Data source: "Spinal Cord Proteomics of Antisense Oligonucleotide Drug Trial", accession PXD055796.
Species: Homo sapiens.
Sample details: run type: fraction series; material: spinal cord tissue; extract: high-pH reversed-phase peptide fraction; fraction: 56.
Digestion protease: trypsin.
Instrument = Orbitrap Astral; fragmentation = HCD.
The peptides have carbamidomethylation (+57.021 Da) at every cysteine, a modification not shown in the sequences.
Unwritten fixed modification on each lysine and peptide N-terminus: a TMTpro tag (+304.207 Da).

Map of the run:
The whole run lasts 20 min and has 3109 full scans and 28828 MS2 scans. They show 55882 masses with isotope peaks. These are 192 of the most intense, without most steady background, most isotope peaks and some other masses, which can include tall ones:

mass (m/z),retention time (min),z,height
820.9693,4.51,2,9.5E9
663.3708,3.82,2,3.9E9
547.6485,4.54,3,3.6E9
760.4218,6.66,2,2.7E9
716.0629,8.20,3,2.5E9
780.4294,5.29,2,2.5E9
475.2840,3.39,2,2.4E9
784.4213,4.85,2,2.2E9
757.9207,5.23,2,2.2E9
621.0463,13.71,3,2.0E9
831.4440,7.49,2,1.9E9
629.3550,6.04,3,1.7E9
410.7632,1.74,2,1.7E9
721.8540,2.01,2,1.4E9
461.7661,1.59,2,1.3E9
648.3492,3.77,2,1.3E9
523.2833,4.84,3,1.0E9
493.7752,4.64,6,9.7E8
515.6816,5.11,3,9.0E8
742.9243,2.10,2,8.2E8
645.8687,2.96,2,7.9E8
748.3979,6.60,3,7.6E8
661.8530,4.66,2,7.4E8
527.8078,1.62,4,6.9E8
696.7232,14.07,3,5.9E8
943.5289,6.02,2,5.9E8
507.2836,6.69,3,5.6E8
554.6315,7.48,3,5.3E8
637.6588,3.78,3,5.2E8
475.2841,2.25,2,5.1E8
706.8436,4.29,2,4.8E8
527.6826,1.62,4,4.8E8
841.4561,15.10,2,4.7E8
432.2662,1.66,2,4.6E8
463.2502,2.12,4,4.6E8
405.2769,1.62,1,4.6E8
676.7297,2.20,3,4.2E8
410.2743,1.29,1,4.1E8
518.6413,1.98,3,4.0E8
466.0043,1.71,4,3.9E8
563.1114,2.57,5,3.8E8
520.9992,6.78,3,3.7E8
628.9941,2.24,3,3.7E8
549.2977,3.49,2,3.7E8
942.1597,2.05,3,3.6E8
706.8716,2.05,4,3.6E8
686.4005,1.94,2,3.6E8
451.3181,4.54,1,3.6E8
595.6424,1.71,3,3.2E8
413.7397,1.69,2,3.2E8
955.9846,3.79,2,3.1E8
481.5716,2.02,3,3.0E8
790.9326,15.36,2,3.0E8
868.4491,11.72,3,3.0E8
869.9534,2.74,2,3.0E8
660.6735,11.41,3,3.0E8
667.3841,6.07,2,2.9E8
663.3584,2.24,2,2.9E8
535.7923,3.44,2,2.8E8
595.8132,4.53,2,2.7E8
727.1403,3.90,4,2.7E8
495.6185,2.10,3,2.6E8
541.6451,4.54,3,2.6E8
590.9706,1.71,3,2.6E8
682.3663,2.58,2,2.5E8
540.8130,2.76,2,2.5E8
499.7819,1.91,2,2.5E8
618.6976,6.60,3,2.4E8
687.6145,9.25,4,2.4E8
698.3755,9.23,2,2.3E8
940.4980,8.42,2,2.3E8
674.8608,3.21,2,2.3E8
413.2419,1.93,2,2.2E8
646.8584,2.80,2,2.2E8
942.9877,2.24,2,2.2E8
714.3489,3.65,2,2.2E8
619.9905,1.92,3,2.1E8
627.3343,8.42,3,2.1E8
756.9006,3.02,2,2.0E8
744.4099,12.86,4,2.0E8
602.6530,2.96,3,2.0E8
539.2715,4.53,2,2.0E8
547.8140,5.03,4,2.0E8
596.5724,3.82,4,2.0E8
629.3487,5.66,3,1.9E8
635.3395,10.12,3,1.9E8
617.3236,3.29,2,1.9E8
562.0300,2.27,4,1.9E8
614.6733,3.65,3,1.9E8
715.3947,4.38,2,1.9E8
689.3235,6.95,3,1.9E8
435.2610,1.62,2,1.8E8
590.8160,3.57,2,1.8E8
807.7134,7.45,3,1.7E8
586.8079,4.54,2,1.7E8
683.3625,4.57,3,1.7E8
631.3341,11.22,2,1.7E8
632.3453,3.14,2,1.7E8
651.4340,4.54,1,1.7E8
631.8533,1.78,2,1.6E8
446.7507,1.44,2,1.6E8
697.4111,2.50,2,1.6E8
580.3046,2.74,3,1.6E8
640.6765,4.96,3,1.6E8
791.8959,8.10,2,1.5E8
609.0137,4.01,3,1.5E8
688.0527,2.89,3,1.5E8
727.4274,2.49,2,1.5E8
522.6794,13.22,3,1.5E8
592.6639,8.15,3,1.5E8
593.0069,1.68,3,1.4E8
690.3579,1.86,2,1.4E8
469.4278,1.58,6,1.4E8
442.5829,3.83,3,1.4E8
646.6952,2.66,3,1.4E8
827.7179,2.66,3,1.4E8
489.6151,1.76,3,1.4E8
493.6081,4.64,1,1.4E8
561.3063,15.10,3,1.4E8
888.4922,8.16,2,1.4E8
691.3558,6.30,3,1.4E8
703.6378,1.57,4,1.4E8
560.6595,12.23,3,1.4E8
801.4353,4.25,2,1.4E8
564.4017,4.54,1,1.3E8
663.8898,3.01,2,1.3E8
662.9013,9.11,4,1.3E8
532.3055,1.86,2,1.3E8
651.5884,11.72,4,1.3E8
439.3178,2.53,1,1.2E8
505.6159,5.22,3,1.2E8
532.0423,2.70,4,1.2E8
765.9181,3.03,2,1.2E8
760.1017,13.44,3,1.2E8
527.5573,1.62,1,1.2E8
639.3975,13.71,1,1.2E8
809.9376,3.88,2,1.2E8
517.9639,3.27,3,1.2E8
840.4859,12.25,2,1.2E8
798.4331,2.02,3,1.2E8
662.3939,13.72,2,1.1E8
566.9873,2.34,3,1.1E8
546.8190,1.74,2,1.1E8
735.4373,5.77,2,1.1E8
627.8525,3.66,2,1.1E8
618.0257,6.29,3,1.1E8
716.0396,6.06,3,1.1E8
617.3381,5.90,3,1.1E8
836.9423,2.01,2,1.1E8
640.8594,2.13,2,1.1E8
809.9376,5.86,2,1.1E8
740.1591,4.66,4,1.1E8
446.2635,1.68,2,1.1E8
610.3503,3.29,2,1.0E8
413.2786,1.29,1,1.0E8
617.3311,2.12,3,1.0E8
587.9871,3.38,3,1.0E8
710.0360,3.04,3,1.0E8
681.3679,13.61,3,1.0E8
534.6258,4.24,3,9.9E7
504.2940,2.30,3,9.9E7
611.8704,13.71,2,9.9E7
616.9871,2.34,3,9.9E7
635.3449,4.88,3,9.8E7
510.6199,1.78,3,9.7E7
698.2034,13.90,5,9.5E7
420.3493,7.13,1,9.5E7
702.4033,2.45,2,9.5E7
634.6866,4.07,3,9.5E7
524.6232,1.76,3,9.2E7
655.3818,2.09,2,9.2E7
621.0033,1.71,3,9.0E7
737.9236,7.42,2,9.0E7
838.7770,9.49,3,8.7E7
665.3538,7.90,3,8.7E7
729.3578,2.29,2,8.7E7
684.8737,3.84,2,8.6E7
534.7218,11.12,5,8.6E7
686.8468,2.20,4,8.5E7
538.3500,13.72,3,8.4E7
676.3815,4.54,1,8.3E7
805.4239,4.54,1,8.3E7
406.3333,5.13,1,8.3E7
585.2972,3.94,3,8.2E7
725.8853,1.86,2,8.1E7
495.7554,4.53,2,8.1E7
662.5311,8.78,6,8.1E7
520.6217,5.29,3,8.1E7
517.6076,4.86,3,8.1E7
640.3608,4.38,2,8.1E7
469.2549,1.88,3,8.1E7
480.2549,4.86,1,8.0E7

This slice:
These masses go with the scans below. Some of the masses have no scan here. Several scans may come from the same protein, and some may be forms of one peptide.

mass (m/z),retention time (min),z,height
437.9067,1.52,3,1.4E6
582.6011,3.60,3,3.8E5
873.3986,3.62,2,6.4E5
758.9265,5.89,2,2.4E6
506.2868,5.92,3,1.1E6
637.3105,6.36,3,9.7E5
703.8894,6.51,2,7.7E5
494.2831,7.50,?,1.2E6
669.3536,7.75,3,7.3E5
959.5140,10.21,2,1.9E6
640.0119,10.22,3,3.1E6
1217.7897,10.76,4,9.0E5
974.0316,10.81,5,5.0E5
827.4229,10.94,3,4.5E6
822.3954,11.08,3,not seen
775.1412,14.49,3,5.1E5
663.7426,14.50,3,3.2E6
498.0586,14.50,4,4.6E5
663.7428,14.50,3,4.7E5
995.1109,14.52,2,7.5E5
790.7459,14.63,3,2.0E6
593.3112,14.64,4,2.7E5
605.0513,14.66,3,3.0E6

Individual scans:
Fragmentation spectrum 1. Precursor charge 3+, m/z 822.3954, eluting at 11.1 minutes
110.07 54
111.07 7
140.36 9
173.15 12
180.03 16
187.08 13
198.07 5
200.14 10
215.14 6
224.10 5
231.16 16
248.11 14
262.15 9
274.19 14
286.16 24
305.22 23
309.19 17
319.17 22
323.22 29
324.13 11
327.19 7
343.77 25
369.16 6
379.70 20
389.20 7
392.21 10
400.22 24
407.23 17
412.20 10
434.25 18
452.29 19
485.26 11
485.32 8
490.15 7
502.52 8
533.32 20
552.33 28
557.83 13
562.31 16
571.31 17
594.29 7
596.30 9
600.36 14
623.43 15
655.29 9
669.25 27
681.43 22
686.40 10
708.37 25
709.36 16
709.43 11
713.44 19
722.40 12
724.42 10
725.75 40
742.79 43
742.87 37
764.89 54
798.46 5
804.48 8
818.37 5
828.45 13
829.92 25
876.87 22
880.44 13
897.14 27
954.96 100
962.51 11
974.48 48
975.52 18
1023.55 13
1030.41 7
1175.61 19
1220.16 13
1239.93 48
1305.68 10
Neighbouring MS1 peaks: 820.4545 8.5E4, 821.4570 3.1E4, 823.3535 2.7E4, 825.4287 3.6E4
Assigned peaks:
* 713.44 = y7
* 828.45 = y8
* 975.52 = y9
* 434.25 = b1
* 571.31 = b2
* 286.16 = b2^2
* 400.22 = b4^2
* 485.26 = b6^2
* 876.87 = b12^2
* 110.07 = imm(H)
What it could be: {"EHIN[Deamidated]LGCDMDFDIAGPSIR": 0.75}

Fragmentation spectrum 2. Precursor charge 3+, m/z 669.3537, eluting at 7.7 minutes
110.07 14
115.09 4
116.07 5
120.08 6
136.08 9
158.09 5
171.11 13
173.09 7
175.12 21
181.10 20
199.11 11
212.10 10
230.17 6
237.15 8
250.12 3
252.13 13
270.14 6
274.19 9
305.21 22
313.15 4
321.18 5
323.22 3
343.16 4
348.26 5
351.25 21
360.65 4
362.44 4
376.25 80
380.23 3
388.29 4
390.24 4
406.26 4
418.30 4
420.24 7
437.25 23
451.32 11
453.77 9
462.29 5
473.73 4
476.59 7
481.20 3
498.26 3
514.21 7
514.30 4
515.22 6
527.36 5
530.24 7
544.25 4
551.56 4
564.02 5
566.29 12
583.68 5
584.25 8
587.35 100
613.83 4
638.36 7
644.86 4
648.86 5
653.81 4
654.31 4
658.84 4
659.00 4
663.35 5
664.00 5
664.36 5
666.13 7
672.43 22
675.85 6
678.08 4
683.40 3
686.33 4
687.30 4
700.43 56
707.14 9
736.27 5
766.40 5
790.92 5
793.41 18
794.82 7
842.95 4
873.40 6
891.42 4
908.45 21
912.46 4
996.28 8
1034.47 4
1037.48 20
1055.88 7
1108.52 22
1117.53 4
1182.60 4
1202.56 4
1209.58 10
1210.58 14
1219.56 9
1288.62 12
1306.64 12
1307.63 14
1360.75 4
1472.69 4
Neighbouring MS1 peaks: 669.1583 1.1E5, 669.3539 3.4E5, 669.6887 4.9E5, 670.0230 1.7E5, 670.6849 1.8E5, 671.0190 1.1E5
Assigned peaks:
* 175.12 = y1
* 274.19 = y2
* 437.25 = y3
* 566.29 = y4
* 793.41 = y6
* 908.45 = y7
* 1037.48 = y8
* 1108.52 = y9
* 1209.58 = y10
* 1306.64 = y11
* 653.81 = y11^2
* 376.25 = b1
* 587.35 = b3
* 700.43 = b4
* 158.09 = y1-17
* 891.42 = y7-17
* 1288.62 = y11-18
* 683.40 = b4-17
* 348.26 = a1
* 672.43 = a4
* 663.35 = p-18^3
* 171.11 = internal PT-28
* 173.09 = internal TA
* 199.11 = internal PT
* 212.10 = internal PN
* 252.13 = internal PTA-18
* 270.14 = internal PTA
* 343.16 = internal DNL
* 136.08 = imm(Y)
* 305.21 = cleaved tag
* 654.31 = y11^2 M+1
* 1210.58 = y10 M+1
What it could be: {"APNLPTAEDNLEYVR": 0.99}

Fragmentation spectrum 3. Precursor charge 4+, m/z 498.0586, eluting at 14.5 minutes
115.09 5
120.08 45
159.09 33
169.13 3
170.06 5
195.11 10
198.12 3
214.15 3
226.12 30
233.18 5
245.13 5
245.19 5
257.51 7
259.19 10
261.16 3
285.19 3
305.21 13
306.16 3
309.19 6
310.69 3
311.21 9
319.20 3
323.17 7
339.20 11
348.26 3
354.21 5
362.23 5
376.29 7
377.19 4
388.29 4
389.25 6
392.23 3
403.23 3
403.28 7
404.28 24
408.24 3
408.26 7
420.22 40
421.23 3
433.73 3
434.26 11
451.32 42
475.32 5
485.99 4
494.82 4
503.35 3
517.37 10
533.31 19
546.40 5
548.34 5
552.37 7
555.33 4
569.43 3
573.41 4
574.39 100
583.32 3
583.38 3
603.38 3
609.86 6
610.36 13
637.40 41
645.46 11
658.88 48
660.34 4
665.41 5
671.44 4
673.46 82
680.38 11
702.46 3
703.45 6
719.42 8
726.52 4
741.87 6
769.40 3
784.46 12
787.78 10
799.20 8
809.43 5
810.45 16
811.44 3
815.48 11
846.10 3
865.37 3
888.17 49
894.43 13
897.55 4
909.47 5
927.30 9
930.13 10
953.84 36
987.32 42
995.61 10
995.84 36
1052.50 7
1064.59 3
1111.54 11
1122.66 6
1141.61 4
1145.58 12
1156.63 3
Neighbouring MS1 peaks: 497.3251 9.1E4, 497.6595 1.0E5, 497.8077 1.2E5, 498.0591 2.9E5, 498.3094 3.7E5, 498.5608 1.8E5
Assigned peaks:
* 451.32 = y1
* 637.40 = y2
* 319.20 = y2^2
* 784.46 = y3
* 897.55 = y4
* 1122.66 = y6
* 610.36 = y7^2
* 658.88 = y8^2
* 404.28 = b1
* 517.37 = b2
* 574.39 = b3
* 673.46 = b4
* 310.69 = y2-17^2
* 376.29 = a1
* 546.40 = a3
* 645.46 = a4
* 195.11 = internal PP
* 198.12 = internal PQ-28
* 226.12 = internal PQ
* 261.16 = internal IF
* 323.17 = internal PPQ
* 339.20 = internal PQI
* 420.22 = internal PPPQ
* 533.31 = internal PPPQI
* 583.32 = internal PPQIF
* 680.38 = internal PPPQIF
* 769.40 = internal PPQIFW
* 120.08 = imm(F)
* 159.09 = imm(W)
* 305.21 = cleaved tag
What it could be: {"VLGVPPPQIFWK": 0.99}

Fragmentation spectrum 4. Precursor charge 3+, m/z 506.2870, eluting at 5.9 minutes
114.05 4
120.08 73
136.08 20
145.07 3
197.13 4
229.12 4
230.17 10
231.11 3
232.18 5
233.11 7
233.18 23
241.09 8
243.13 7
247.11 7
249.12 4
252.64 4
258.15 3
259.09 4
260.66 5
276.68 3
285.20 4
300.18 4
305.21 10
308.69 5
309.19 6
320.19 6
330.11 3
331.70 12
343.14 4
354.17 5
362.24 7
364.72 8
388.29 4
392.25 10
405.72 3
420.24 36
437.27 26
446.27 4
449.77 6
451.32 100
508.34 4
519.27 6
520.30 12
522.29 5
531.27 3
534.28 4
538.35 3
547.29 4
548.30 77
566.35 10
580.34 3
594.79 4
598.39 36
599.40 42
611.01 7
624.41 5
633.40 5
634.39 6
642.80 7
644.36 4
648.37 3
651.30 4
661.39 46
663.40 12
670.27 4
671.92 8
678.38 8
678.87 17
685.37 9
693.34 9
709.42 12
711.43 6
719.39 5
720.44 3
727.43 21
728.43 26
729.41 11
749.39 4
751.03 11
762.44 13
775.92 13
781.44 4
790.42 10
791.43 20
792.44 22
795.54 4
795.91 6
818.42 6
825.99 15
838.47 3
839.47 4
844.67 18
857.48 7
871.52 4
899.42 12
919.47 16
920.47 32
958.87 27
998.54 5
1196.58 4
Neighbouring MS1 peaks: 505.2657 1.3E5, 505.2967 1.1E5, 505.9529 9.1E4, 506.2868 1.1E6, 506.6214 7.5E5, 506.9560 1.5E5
Assigned peaks:
* 451.32 = y1
* 598.39 = y2
* 727.43 = y3
* 420.24 = b1
* 548.30 = b2
* 661.39 = b3
* 790.42 = b4
* 919.47 = b5
* 709.42 = y3-18
* 838.47 = y4-18
* 531.27 = b2-17
* 644.36 = b3-17
* 392.25 = a1
* 520.30 = a2
* 633.40 = a3
* 120.08 = imm(F)
* 305.21 = cleaved tag
What it could be: {"DQLEEFK": 0.50, "DQIEEFK": 0.50}

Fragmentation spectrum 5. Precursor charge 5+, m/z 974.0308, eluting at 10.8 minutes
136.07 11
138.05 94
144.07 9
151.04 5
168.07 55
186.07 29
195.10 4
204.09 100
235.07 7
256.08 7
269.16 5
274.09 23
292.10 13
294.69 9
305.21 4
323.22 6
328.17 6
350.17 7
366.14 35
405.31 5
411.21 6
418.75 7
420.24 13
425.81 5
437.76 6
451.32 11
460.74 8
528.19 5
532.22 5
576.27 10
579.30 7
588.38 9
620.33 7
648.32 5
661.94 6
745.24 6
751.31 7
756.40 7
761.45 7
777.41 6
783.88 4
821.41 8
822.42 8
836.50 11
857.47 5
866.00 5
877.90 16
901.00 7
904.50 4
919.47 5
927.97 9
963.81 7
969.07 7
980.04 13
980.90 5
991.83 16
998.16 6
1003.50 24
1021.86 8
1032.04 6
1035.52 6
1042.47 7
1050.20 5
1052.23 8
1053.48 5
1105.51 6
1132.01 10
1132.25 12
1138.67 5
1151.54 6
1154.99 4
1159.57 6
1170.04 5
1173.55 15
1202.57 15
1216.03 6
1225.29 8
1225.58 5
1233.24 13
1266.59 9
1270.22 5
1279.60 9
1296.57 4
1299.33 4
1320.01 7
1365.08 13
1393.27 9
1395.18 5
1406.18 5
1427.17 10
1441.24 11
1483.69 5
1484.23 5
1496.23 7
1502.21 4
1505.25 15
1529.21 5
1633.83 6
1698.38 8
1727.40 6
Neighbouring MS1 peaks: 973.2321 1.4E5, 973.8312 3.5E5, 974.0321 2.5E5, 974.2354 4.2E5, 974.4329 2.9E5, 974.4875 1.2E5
Assigned peaks:
* 451.32 = y1
* 588.38 = y2
* 294.69 = y2^2
* 836.50 = y4
* 418.75 = y4^2
* 420.24 = b1
* 821.41 = b4
* 1035.52 = b6
* 138.05 = HexNAc fragment
* 144.07 = HexNAc fragment
* 168.07 = HexNAc-2H2O
* 186.07 = HexNAc-H2O
* 204.09 = HexNAc
* 366.14 = HexHexNAc
* 528.19 = Hex2HexNAc
* 1003.50 = Y1^3
* 1233.24 = Y5^3
* 136.07 = imm(Y)
* 305.21 = cleaved tag
What it could be: {"DQCIVDDITYNVNDTFHK, glycosylated (about 2061 Da of glycan, composition uncertain)": 0.90}

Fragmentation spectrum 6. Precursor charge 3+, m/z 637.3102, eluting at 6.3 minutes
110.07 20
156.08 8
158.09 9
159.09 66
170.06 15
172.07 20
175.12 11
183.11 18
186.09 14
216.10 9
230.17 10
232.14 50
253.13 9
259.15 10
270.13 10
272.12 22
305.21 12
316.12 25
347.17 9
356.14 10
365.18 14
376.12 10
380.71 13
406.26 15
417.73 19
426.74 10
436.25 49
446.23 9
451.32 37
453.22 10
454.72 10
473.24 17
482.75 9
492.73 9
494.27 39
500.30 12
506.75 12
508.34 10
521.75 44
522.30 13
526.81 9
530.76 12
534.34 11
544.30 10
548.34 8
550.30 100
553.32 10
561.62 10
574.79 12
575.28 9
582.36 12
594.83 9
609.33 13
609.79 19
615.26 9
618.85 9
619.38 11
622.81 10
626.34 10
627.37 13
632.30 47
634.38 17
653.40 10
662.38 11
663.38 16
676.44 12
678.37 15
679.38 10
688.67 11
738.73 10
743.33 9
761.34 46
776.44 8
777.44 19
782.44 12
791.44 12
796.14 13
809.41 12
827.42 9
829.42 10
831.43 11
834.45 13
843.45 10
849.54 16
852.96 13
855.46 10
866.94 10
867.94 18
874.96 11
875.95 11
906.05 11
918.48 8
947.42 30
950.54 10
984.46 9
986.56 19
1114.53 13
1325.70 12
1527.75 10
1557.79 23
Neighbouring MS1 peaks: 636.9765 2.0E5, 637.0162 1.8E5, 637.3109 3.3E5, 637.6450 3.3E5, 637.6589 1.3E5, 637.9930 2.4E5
Assigned peaks:
* 175.12 = y1
* 232.14 = y2
* 347.17 = y3
* 446.23 = y4
* 575.28 = y5
* 632.30 = y6
* 761.34 = y7
* 947.42 = y8
* 436.25 = b1
* 550.30 = b2
* 663.38 = b3
* 834.45 = b5
* 158.09 = y1-17
* 743.33 = y7-18
* 615.26 = y11-17^2
* 522.30 = a2
* 272.12 = internal VN[Deamidated]G
* 159.09 = imm(W)
* 305.21 = cleaved tag
What it could be: {"MNINGQWEGEVN[Deamidated]GR selected as M+1": 0.90}

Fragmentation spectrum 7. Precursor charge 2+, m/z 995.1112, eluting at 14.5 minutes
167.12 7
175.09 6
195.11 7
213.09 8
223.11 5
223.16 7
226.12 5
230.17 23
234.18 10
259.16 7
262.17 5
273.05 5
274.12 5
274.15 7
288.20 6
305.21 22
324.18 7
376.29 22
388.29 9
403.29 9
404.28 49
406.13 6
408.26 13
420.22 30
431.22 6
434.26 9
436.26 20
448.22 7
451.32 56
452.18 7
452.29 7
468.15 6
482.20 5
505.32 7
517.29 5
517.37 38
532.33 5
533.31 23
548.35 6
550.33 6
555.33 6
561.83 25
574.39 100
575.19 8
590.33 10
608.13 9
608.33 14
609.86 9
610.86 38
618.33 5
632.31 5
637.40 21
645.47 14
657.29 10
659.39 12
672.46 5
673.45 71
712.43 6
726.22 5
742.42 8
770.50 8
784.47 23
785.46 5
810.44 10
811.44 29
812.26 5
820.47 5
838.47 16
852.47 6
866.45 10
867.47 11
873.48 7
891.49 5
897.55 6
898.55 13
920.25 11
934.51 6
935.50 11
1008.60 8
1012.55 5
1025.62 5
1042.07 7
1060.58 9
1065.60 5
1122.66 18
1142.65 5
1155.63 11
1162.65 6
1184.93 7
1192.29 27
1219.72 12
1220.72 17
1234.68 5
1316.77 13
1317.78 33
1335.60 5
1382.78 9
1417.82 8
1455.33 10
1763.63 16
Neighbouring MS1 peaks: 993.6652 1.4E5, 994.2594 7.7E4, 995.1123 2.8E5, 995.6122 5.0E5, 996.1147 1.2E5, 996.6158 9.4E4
The same neutral mass as scan 3, in a different charge state and at about the same time. Shared peaks include that scan's b2, b3, b4, y1, y2, y3, y4 and y6.
Assigned peaks:
* 451.32 = y1
* 637.40 = y2
* 784.47 = y3
* 897.55 = y4
* 1025.62 = y5
* 1122.66 = y6
* 561.83 = y6^2
* 1219.72 = y7
* 1316.77 = y8
* 404.28 = b1
* 517.37 = b2
* 574.39 = b3
* 673.45 = b4
* 770.50 = b5
* 1008.60 = y5-17
* 376.29 = a1
* 420.22 = internal PPPQ
* 436.26 = internal PPQI
* 533.31 = internal PPPQI
* 305.21 = cleaved tag
* 1220.72 = y7 M+1
What it could be: {"VLGVPPPQIFWK": 0.99}

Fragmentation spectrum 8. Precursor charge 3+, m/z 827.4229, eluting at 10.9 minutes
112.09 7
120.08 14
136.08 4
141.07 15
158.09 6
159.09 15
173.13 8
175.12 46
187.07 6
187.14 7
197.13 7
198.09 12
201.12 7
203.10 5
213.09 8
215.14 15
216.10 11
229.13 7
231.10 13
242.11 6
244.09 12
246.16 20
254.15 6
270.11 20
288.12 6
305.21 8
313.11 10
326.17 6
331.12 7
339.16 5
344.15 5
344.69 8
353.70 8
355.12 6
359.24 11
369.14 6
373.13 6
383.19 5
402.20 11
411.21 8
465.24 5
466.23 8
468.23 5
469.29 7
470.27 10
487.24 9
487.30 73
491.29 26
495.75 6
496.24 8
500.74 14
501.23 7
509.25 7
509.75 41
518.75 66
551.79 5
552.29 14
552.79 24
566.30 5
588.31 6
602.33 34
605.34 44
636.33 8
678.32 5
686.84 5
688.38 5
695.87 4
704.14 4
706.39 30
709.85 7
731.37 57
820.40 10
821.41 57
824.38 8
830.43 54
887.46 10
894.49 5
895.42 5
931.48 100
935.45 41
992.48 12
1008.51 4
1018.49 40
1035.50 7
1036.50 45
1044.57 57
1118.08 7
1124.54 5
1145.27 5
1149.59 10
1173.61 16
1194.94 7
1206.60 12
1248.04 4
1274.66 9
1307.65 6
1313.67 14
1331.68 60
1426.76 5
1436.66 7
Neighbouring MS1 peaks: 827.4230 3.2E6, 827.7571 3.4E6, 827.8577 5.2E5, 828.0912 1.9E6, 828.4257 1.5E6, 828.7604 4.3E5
Assigned peaks:
* 175.12 = y1
* 246.16 = y2
* 359.24 = y3
* 487.30 = y4
* 602.33 = y5
* 731.37 = y6
* 830.43 = y7
* 931.48 = y8
* 1044.57 = y9
* 1173.61 = y10
* 1274.66 = y11
* 1331.68 = y12
* 491.29 = b1
* 605.34 = b2
* 706.39 = b3
* 821.41 = b4
* 935.45 = b5
* 1036.50 = b6
* 1149.59 = b7
* 1206.60 = b8
* 1307.65 = b9
* 158.09 = y1-17
* 229.13 = y2-17
* 469.29 = y4-18
* 470.27 = y4-17
* 1313.67 = y12-18
* 1426.76 = y13-18
* 588.31 = b2-17
* 688.38 = b3-18
* 1018.49 = b6-18
* 1008.51 = a6
* 173.13 = internal TV-28
* 187.14 = internal TL-28
* 197.13 = internal TL-18
* 198.09 = internal NT-18
* 201.12 = internal TV
* 203.10 = internal TE-28
* 213.09 = internal TE-18
* 215.14 = internal TL
* 216.10 = internal NT
* 231.10 = internal TE
* 244.09 = internal DQ
* 270.11 = internal GTE-18
* 288.12 = internal GTE
* 313.11 = internal NTD-18
* 331.12 = internal NTD
* 355.12 = internal EDQ-18
* 373.13 = internal EDQ
* 112.09 = imm(R-17)
* 159.09 = imm(W)
* 305.21 = cleaved tag
What it could be: {"WNTDNTLGTEITVEDQLAR": 0.99}

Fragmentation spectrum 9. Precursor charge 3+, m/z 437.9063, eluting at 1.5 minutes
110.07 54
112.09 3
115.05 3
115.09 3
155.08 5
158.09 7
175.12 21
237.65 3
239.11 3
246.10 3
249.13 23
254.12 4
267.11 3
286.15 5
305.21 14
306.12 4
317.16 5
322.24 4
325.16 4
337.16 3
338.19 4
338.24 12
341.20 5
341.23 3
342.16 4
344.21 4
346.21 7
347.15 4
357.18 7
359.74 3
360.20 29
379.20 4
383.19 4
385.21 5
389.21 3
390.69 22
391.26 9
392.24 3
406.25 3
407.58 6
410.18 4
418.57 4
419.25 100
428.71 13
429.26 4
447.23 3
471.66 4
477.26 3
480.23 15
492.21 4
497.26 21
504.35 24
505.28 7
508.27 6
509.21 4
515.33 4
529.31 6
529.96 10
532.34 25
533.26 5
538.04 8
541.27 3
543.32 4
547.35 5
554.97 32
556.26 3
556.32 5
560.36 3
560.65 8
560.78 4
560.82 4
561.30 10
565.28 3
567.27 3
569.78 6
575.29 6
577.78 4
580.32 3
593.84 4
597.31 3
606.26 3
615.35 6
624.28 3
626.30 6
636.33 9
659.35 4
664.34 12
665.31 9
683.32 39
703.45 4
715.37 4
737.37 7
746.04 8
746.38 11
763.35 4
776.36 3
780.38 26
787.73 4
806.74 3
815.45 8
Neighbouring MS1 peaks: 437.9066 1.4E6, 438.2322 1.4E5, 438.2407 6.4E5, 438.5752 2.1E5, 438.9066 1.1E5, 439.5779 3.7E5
Assigned peaks:
* 175.12 = y1
* 360.20 = y3
* 497.26 = y4
* 249.13 = y4^2
* 626.30 = y5
* 683.32 = y6
* 342.16 = y6^2
* 780.38 = y7
* 390.69 = y7^2
* 447.23 = y8^2
* 419.25 = b1
* 532.34 = b2
* 815.45 = b5
* 158.09 = y1-17
* 286.15 = y2-17
* 480.23 = y4-17
* 665.31 = y6-18
* 763.35 = y7-17
* 560.78 = b8-17^2
* 391.26 = a1
* 504.35 = a2
* 155.08 = internal PG
* 239.11 = internal EH-28
* 267.11 = internal EH
* 110.07 = imm(H)
* 305.21 = cleaved tag
What it could be: {"NLPGEHGQR": 0.99}

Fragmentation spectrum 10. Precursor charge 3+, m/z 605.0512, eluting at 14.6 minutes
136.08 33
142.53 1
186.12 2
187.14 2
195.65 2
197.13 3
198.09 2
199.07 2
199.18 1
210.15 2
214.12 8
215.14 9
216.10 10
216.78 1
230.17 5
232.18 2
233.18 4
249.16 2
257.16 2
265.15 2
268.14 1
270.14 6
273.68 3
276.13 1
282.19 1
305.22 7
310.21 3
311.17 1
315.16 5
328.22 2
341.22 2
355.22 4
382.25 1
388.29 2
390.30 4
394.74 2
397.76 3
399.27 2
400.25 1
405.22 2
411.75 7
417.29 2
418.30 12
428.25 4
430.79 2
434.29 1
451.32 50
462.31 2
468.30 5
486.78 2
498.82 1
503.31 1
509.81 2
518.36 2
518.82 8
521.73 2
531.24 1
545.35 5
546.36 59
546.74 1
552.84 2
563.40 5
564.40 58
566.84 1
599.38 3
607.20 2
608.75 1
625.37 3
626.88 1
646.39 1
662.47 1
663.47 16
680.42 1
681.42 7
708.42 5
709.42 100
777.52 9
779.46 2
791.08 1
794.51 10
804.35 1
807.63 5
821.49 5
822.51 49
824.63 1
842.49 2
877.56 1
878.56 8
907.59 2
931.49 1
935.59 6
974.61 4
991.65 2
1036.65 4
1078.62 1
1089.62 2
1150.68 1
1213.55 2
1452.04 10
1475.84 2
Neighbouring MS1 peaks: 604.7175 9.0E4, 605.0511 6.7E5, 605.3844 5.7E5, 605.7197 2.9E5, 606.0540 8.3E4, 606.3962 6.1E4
Assigned peaks:
* 451.32 = y1
* 564.40 = y2
* 663.47 = y3
* 777.52 = y4
* 878.56 = y5
* 991.65 = y6
* 418.30 = b1
* 546.36 = b2
* 709.42 = b3
* 822.51 = b4
* 935.59 = b5
* 1150.68 = b7
* 434.29 = y1-17
* 974.61 = y6-17
* 390.30 = a1
* 518.36 = a2
* 681.42 = a3
* 794.51 = a4
* 907.59 = a5
* 599.38 = p-17^3
* 186.12 = internal NV-28
* 187.14 = internal IT-28
* 197.13 = internal IT-18
* 198.09 = internal TN-18
* 214.12 = internal NV
* 215.14 = internal IT
* 216.10 = internal TN
* 310.21 = internal IIT-18
* 315.16 = internal TNV
* 328.22 = internal IIT
* 405.22 = internal QYI
* 428.25 = internal ITNV
* 136.08 = imm(Y)
* 305.22 = cleaved tag
What it could be: {"LQYIITNVLK": 0.99}

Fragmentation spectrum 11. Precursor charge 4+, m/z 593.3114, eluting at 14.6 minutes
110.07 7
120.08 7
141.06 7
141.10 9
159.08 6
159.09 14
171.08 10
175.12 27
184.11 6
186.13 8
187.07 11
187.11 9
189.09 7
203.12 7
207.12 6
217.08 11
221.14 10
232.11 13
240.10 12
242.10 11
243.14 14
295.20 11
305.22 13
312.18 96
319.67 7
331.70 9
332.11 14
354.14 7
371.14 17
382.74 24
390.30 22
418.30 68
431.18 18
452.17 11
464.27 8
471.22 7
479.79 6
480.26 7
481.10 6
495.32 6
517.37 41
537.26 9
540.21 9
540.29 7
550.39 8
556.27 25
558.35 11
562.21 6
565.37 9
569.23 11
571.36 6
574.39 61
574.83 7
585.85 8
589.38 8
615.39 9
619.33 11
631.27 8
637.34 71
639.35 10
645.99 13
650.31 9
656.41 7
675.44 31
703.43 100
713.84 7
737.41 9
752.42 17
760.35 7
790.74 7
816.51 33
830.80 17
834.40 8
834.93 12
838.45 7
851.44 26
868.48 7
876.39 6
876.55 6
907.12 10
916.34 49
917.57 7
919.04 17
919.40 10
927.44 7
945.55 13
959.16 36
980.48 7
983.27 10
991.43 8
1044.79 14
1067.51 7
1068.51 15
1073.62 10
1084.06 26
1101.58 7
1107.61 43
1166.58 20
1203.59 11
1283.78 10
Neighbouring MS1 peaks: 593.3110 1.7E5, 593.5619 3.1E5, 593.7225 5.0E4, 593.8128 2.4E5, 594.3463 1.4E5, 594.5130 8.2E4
Assigned peaks:
* 175.12 = y1
* 312.18 = y2
* 540.29 = y4
* 637.34 = y5
* 851.44 = y7
* 980.48 = y8
* 1067.51 = y9
* 1166.58 = y10
* 834.40 = y14^2
* 927.44 = y16^2
* 418.30 = b1
* 517.37 = b2
* 574.39 = b3
* 703.43 = b4
* 816.51 = b5
* 945.55 = b6
* 1073.62 = b7
* 619.33 = y5-18
* 390.30 = a1
* 675.44 = a4
* 917.57 = a6
* 159.08 = internal GE-28
* 187.07 = internal GE
* 187.11 = internal VS
* 189.09 = internal SE-28
* 217.08 = internal SE
* 243.14 = internal EL
* 332.11 = internal SED
* 431.18 = internal VSED
* 110.07 = imm(H)
* 305.22 = cleaved tag
What it could be: {"IVGELEQMVSEDVPLDHR": 0.99}

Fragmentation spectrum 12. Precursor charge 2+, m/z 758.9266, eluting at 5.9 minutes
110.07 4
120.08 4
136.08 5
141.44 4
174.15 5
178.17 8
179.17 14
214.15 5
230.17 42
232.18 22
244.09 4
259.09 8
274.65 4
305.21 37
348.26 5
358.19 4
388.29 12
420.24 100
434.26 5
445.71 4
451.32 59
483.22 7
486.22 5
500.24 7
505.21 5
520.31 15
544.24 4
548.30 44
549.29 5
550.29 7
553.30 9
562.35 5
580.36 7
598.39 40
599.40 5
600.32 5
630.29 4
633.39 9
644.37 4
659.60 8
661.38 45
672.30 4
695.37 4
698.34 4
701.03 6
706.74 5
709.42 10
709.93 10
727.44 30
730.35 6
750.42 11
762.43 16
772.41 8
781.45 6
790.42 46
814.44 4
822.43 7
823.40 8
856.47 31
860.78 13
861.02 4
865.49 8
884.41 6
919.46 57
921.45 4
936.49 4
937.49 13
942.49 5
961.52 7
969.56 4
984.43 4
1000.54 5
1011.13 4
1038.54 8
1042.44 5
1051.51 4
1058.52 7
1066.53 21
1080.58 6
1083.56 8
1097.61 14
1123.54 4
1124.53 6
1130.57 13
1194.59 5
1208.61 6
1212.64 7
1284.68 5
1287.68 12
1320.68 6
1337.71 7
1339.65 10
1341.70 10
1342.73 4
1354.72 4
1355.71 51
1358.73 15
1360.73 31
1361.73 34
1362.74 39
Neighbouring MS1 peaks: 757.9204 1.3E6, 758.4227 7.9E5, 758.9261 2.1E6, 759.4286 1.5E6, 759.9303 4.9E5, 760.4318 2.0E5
Assigned peaks:
* 451.32 = y1
* 598.39 = y2
* 727.44 = y3
* 856.47 = y4
* 969.56 = y5
* 1097.61 = y6
* 420.24 = b1
* 548.30 = b2
* 661.38 = b3
* 790.42 = b4
* 919.46 = b5
* 1066.53 = b6
* 709.42 = y3-18
* 1080.58 = y6-17
* 644.37 = b3-17
* 772.41 = b4-18
* 520.31 = a2
* 633.39 = a3
* 762.43 = a4
* 1038.54 = a6
* 750.42 = p-17^2
* 259.09 = internal EE
* 120.08 = imm(F)
* 305.21 = cleaved tag
What it could be: {"DQLEEFK": 0.50, "DQIEEFK": 0.50}

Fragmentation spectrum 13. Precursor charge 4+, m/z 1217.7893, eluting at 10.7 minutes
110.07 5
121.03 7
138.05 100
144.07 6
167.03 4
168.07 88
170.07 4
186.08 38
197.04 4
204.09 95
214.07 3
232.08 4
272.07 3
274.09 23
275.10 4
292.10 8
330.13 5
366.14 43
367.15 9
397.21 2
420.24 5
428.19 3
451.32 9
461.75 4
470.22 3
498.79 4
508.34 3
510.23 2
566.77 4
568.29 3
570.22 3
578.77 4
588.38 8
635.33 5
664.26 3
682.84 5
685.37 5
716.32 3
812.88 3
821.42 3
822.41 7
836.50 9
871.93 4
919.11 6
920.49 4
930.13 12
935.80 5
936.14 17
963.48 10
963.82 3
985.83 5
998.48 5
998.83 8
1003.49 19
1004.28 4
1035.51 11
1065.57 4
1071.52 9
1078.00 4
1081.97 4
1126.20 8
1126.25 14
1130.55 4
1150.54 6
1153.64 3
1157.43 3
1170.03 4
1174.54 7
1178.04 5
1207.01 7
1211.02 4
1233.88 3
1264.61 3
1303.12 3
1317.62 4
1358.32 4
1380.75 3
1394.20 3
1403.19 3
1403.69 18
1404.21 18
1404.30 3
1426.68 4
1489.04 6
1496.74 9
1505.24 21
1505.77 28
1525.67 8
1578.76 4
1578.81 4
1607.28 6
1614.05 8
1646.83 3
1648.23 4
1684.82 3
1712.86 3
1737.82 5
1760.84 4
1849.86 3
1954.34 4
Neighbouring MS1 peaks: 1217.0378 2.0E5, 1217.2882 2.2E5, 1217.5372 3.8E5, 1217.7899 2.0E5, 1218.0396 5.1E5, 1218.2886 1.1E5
Assigned peaks:
* 451.32 = y1
* 588.38 = y2
* 836.50 = y4
* 1065.57 = y6
* 420.24 = b1
* 821.42 = b4
* 920.49 = b5
* 1035.51 = b6
* 1150.54 = b7
* 1178.04 = b17^2
* 138.05 = HexNAc fragment
* 144.07 = HexNAc fragment
* 168.07 = HexNAc-2H2O
* 186.08 = HexNAc-H2O
* 204.09 = HexNAc
* 366.14 = HexHexNAc
* 935.80 = Y0^3
* 1003.49 = Y1^3
* 1403.19 = Y0^2
* 330.13 = internal VDD
* 110.07 = imm(H)
What it could be: {"DQCIVDDITYNVNDTFHK with an N-glycan of about 2061 Da, composition not settled, taking the precursor as the M+2 isotope peak": 0.90}

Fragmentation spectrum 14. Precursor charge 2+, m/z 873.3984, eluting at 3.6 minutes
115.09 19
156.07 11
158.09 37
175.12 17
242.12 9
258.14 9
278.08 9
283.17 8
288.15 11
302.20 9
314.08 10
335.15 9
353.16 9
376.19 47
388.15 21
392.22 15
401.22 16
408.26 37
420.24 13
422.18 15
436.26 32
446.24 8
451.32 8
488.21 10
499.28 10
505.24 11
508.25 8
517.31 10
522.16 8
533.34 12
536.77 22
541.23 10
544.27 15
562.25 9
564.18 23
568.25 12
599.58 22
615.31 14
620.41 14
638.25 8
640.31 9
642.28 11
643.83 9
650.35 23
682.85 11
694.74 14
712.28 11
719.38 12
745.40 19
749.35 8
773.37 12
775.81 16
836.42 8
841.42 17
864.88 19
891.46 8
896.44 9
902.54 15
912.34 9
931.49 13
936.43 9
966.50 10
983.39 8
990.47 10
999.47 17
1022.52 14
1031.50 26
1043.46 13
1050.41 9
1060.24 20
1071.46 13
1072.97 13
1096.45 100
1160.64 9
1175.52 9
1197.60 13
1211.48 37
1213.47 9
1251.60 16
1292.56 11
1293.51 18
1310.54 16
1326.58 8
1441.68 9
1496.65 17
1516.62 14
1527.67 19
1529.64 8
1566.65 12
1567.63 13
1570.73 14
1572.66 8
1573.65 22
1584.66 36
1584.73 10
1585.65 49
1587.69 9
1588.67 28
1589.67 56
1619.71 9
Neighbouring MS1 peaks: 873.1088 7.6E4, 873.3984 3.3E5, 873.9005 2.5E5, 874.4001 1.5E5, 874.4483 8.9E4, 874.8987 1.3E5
Assigned peaks:
* 175.12 = y1
* 376.19 = y4
* 505.24 = y5
* 562.25 = y6
* 936.43 = y9
* 1096.45 = y10
* 1211.48 = y11
* 1310.54 = y12
* 436.26 = b1
* 650.35 = b3
* 1071.46 = b6
* 158.09 = y1-17
* 488.21 = y5-17
* 1293.51 = y12-17
* 517.31 = b2-18
* 1496.65 = b11-18
* 408.26 = a1
* 1043.46 = a6
* 864.88 = p-17^2
What it could be: {"MVDCTCLGEGSGR": 0.99}

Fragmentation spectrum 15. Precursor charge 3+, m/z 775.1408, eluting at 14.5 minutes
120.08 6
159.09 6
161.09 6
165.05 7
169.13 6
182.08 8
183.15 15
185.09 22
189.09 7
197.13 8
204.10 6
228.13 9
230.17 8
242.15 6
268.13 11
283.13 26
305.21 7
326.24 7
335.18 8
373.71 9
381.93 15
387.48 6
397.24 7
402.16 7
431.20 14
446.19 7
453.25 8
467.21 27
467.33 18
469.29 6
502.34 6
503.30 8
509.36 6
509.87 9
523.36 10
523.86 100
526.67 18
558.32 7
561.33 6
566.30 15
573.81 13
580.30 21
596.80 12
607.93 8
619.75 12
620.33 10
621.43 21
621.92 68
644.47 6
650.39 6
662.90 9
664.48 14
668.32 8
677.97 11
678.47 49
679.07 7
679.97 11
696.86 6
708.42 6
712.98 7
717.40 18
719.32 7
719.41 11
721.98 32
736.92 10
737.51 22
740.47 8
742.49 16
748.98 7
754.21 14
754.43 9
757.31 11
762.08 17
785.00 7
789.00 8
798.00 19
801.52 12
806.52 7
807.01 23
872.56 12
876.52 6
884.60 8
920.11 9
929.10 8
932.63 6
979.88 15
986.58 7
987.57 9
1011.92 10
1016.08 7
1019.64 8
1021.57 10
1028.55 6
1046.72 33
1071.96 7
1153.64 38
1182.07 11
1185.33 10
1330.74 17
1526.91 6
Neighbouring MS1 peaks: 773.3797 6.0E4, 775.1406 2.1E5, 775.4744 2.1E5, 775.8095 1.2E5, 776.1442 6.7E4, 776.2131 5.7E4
Assigned peaks:
* 182.08 = y1
* 283.13 = y2
* 467.21 = y4
* 580.30 = y5
* 737.51 = b1
* 1046.72 = b4
* 523.86 = b4^2
* 621.92 = b6^2
* 678.47 = b7^2
* 721.98 = b8^2
* 872.56 = b11^2
* 929.10 = b12^2
* 712.98 = b8-18^2
* 807.01 = b10-18^2
* 920.11 = b12-18^2
* 397.24 = internal PVLS
* 305.21 = cleaved tag
What it could be: {"KPVIPVLSSTILPSTY": 0.99}

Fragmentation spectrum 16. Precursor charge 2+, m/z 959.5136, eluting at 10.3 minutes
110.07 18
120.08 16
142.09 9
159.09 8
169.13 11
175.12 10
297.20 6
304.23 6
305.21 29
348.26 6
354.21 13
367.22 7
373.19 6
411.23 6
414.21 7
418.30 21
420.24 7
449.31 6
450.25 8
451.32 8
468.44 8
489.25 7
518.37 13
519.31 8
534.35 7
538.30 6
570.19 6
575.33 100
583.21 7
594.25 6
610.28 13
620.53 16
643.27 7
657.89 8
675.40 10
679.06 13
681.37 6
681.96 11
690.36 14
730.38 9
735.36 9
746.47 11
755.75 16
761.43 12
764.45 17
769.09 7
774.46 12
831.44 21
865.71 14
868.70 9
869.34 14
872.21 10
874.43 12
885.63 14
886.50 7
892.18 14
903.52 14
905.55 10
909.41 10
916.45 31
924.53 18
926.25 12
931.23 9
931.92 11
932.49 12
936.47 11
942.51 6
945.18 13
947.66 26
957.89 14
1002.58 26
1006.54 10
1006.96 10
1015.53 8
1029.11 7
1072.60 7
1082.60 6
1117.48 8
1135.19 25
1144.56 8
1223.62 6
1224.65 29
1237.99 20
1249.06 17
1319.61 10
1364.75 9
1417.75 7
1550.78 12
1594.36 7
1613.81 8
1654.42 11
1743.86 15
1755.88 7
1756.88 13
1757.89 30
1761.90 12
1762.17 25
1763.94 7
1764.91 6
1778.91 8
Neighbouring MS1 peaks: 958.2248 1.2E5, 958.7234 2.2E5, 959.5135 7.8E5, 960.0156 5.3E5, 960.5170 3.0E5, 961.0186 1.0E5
Assigned peaks:
* 175.12 = y1
* 575.33 = y5
* 690.36 = y6
* 916.45 = y8
* 1015.53 = y9
* 1144.56 = y10
* 418.30 = b1
* 675.40 = b3
* 774.46 = b4
* 903.52 = b5
* 1002.58 = b6
* 354.21 = y3-17
* 411.23 = y4-17
* 1082.60 = b7-17
* 518.37 = a2
* 746.47 = a4
* 120.08 = imm(F)
* 305.21 = cleaved tag
What it could be: {"LQEVEVPEDFGPVR": 0.99}

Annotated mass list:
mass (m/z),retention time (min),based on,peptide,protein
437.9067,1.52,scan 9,NLPGEHGQR,FN1
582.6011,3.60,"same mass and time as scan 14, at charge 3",MVDCTCLGEGSGR,FN1
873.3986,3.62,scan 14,MVDCTCLGEGSGR,FN1
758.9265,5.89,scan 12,DQLEEFK (I or L uncertain),MYL6B (or a close relative)
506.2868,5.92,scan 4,DQLEEFK (I or L uncertain),MYL6B (or a close relative)
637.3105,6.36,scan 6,MNINGQWEGEVN[Deamidated]GR selected as M+1,CRKL
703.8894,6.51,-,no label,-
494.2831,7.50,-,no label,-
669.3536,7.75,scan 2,APNLPTAEDNLEYVR,CRKL
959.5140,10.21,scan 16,LQEVEVPEDFGPVR,EML2
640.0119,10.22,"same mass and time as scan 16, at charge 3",LQEVEVPEDFGPVR,EML2
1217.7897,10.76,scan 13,"DQCIVDDITYNVNDTFHK with an N-glycan of about 2061 Da, composition not settled, taking the precursor as the M+2 isotope peak",FN1
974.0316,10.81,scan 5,"DQCIVDDITYNVNDTFHK, glycosylated (about 2061 Da of glycan, composition uncertain)",FN1
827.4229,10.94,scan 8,WNTDNTLGTEITVEDQLAR,VDAC1
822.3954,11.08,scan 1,EHIN[Deamidated]LGCDMDFDIAGPSIR (uncertain),"VDAC1, if the peptide is right"
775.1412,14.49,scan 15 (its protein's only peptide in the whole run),KPVIPVLSSTILPSTY,PIK3R4 (rests on one peptide)
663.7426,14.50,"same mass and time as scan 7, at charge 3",VLGVPPPQIFWK,PALLD
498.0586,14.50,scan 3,VLGVPPPQIFWK,PALLD
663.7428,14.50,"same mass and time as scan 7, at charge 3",VLGVPPPQIFWK,PALLD
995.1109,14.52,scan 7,VLGVPPPQIFWK,PALLD
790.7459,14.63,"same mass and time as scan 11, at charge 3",IVGELEQMVSEDVPLDHR,HDLBP
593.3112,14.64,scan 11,IVGELEQMVSEDVPLDHR,HDLBP
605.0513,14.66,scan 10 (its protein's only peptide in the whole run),LQYIITNVLK,UEVLD (rests on one peptide)

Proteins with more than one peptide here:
- Scans 2 and 6: 2 peptides of Crk-like protein (CRKL, P46109). These scans cover residues 115-129 and 269-282 of its 303 residues.
- Scans 5, 9, 13 and 14: 3 peptides of Fibronectin (FN1, P02751). These scans cover residues 210-222, 516-533 and 945-953 of its 2477 residues.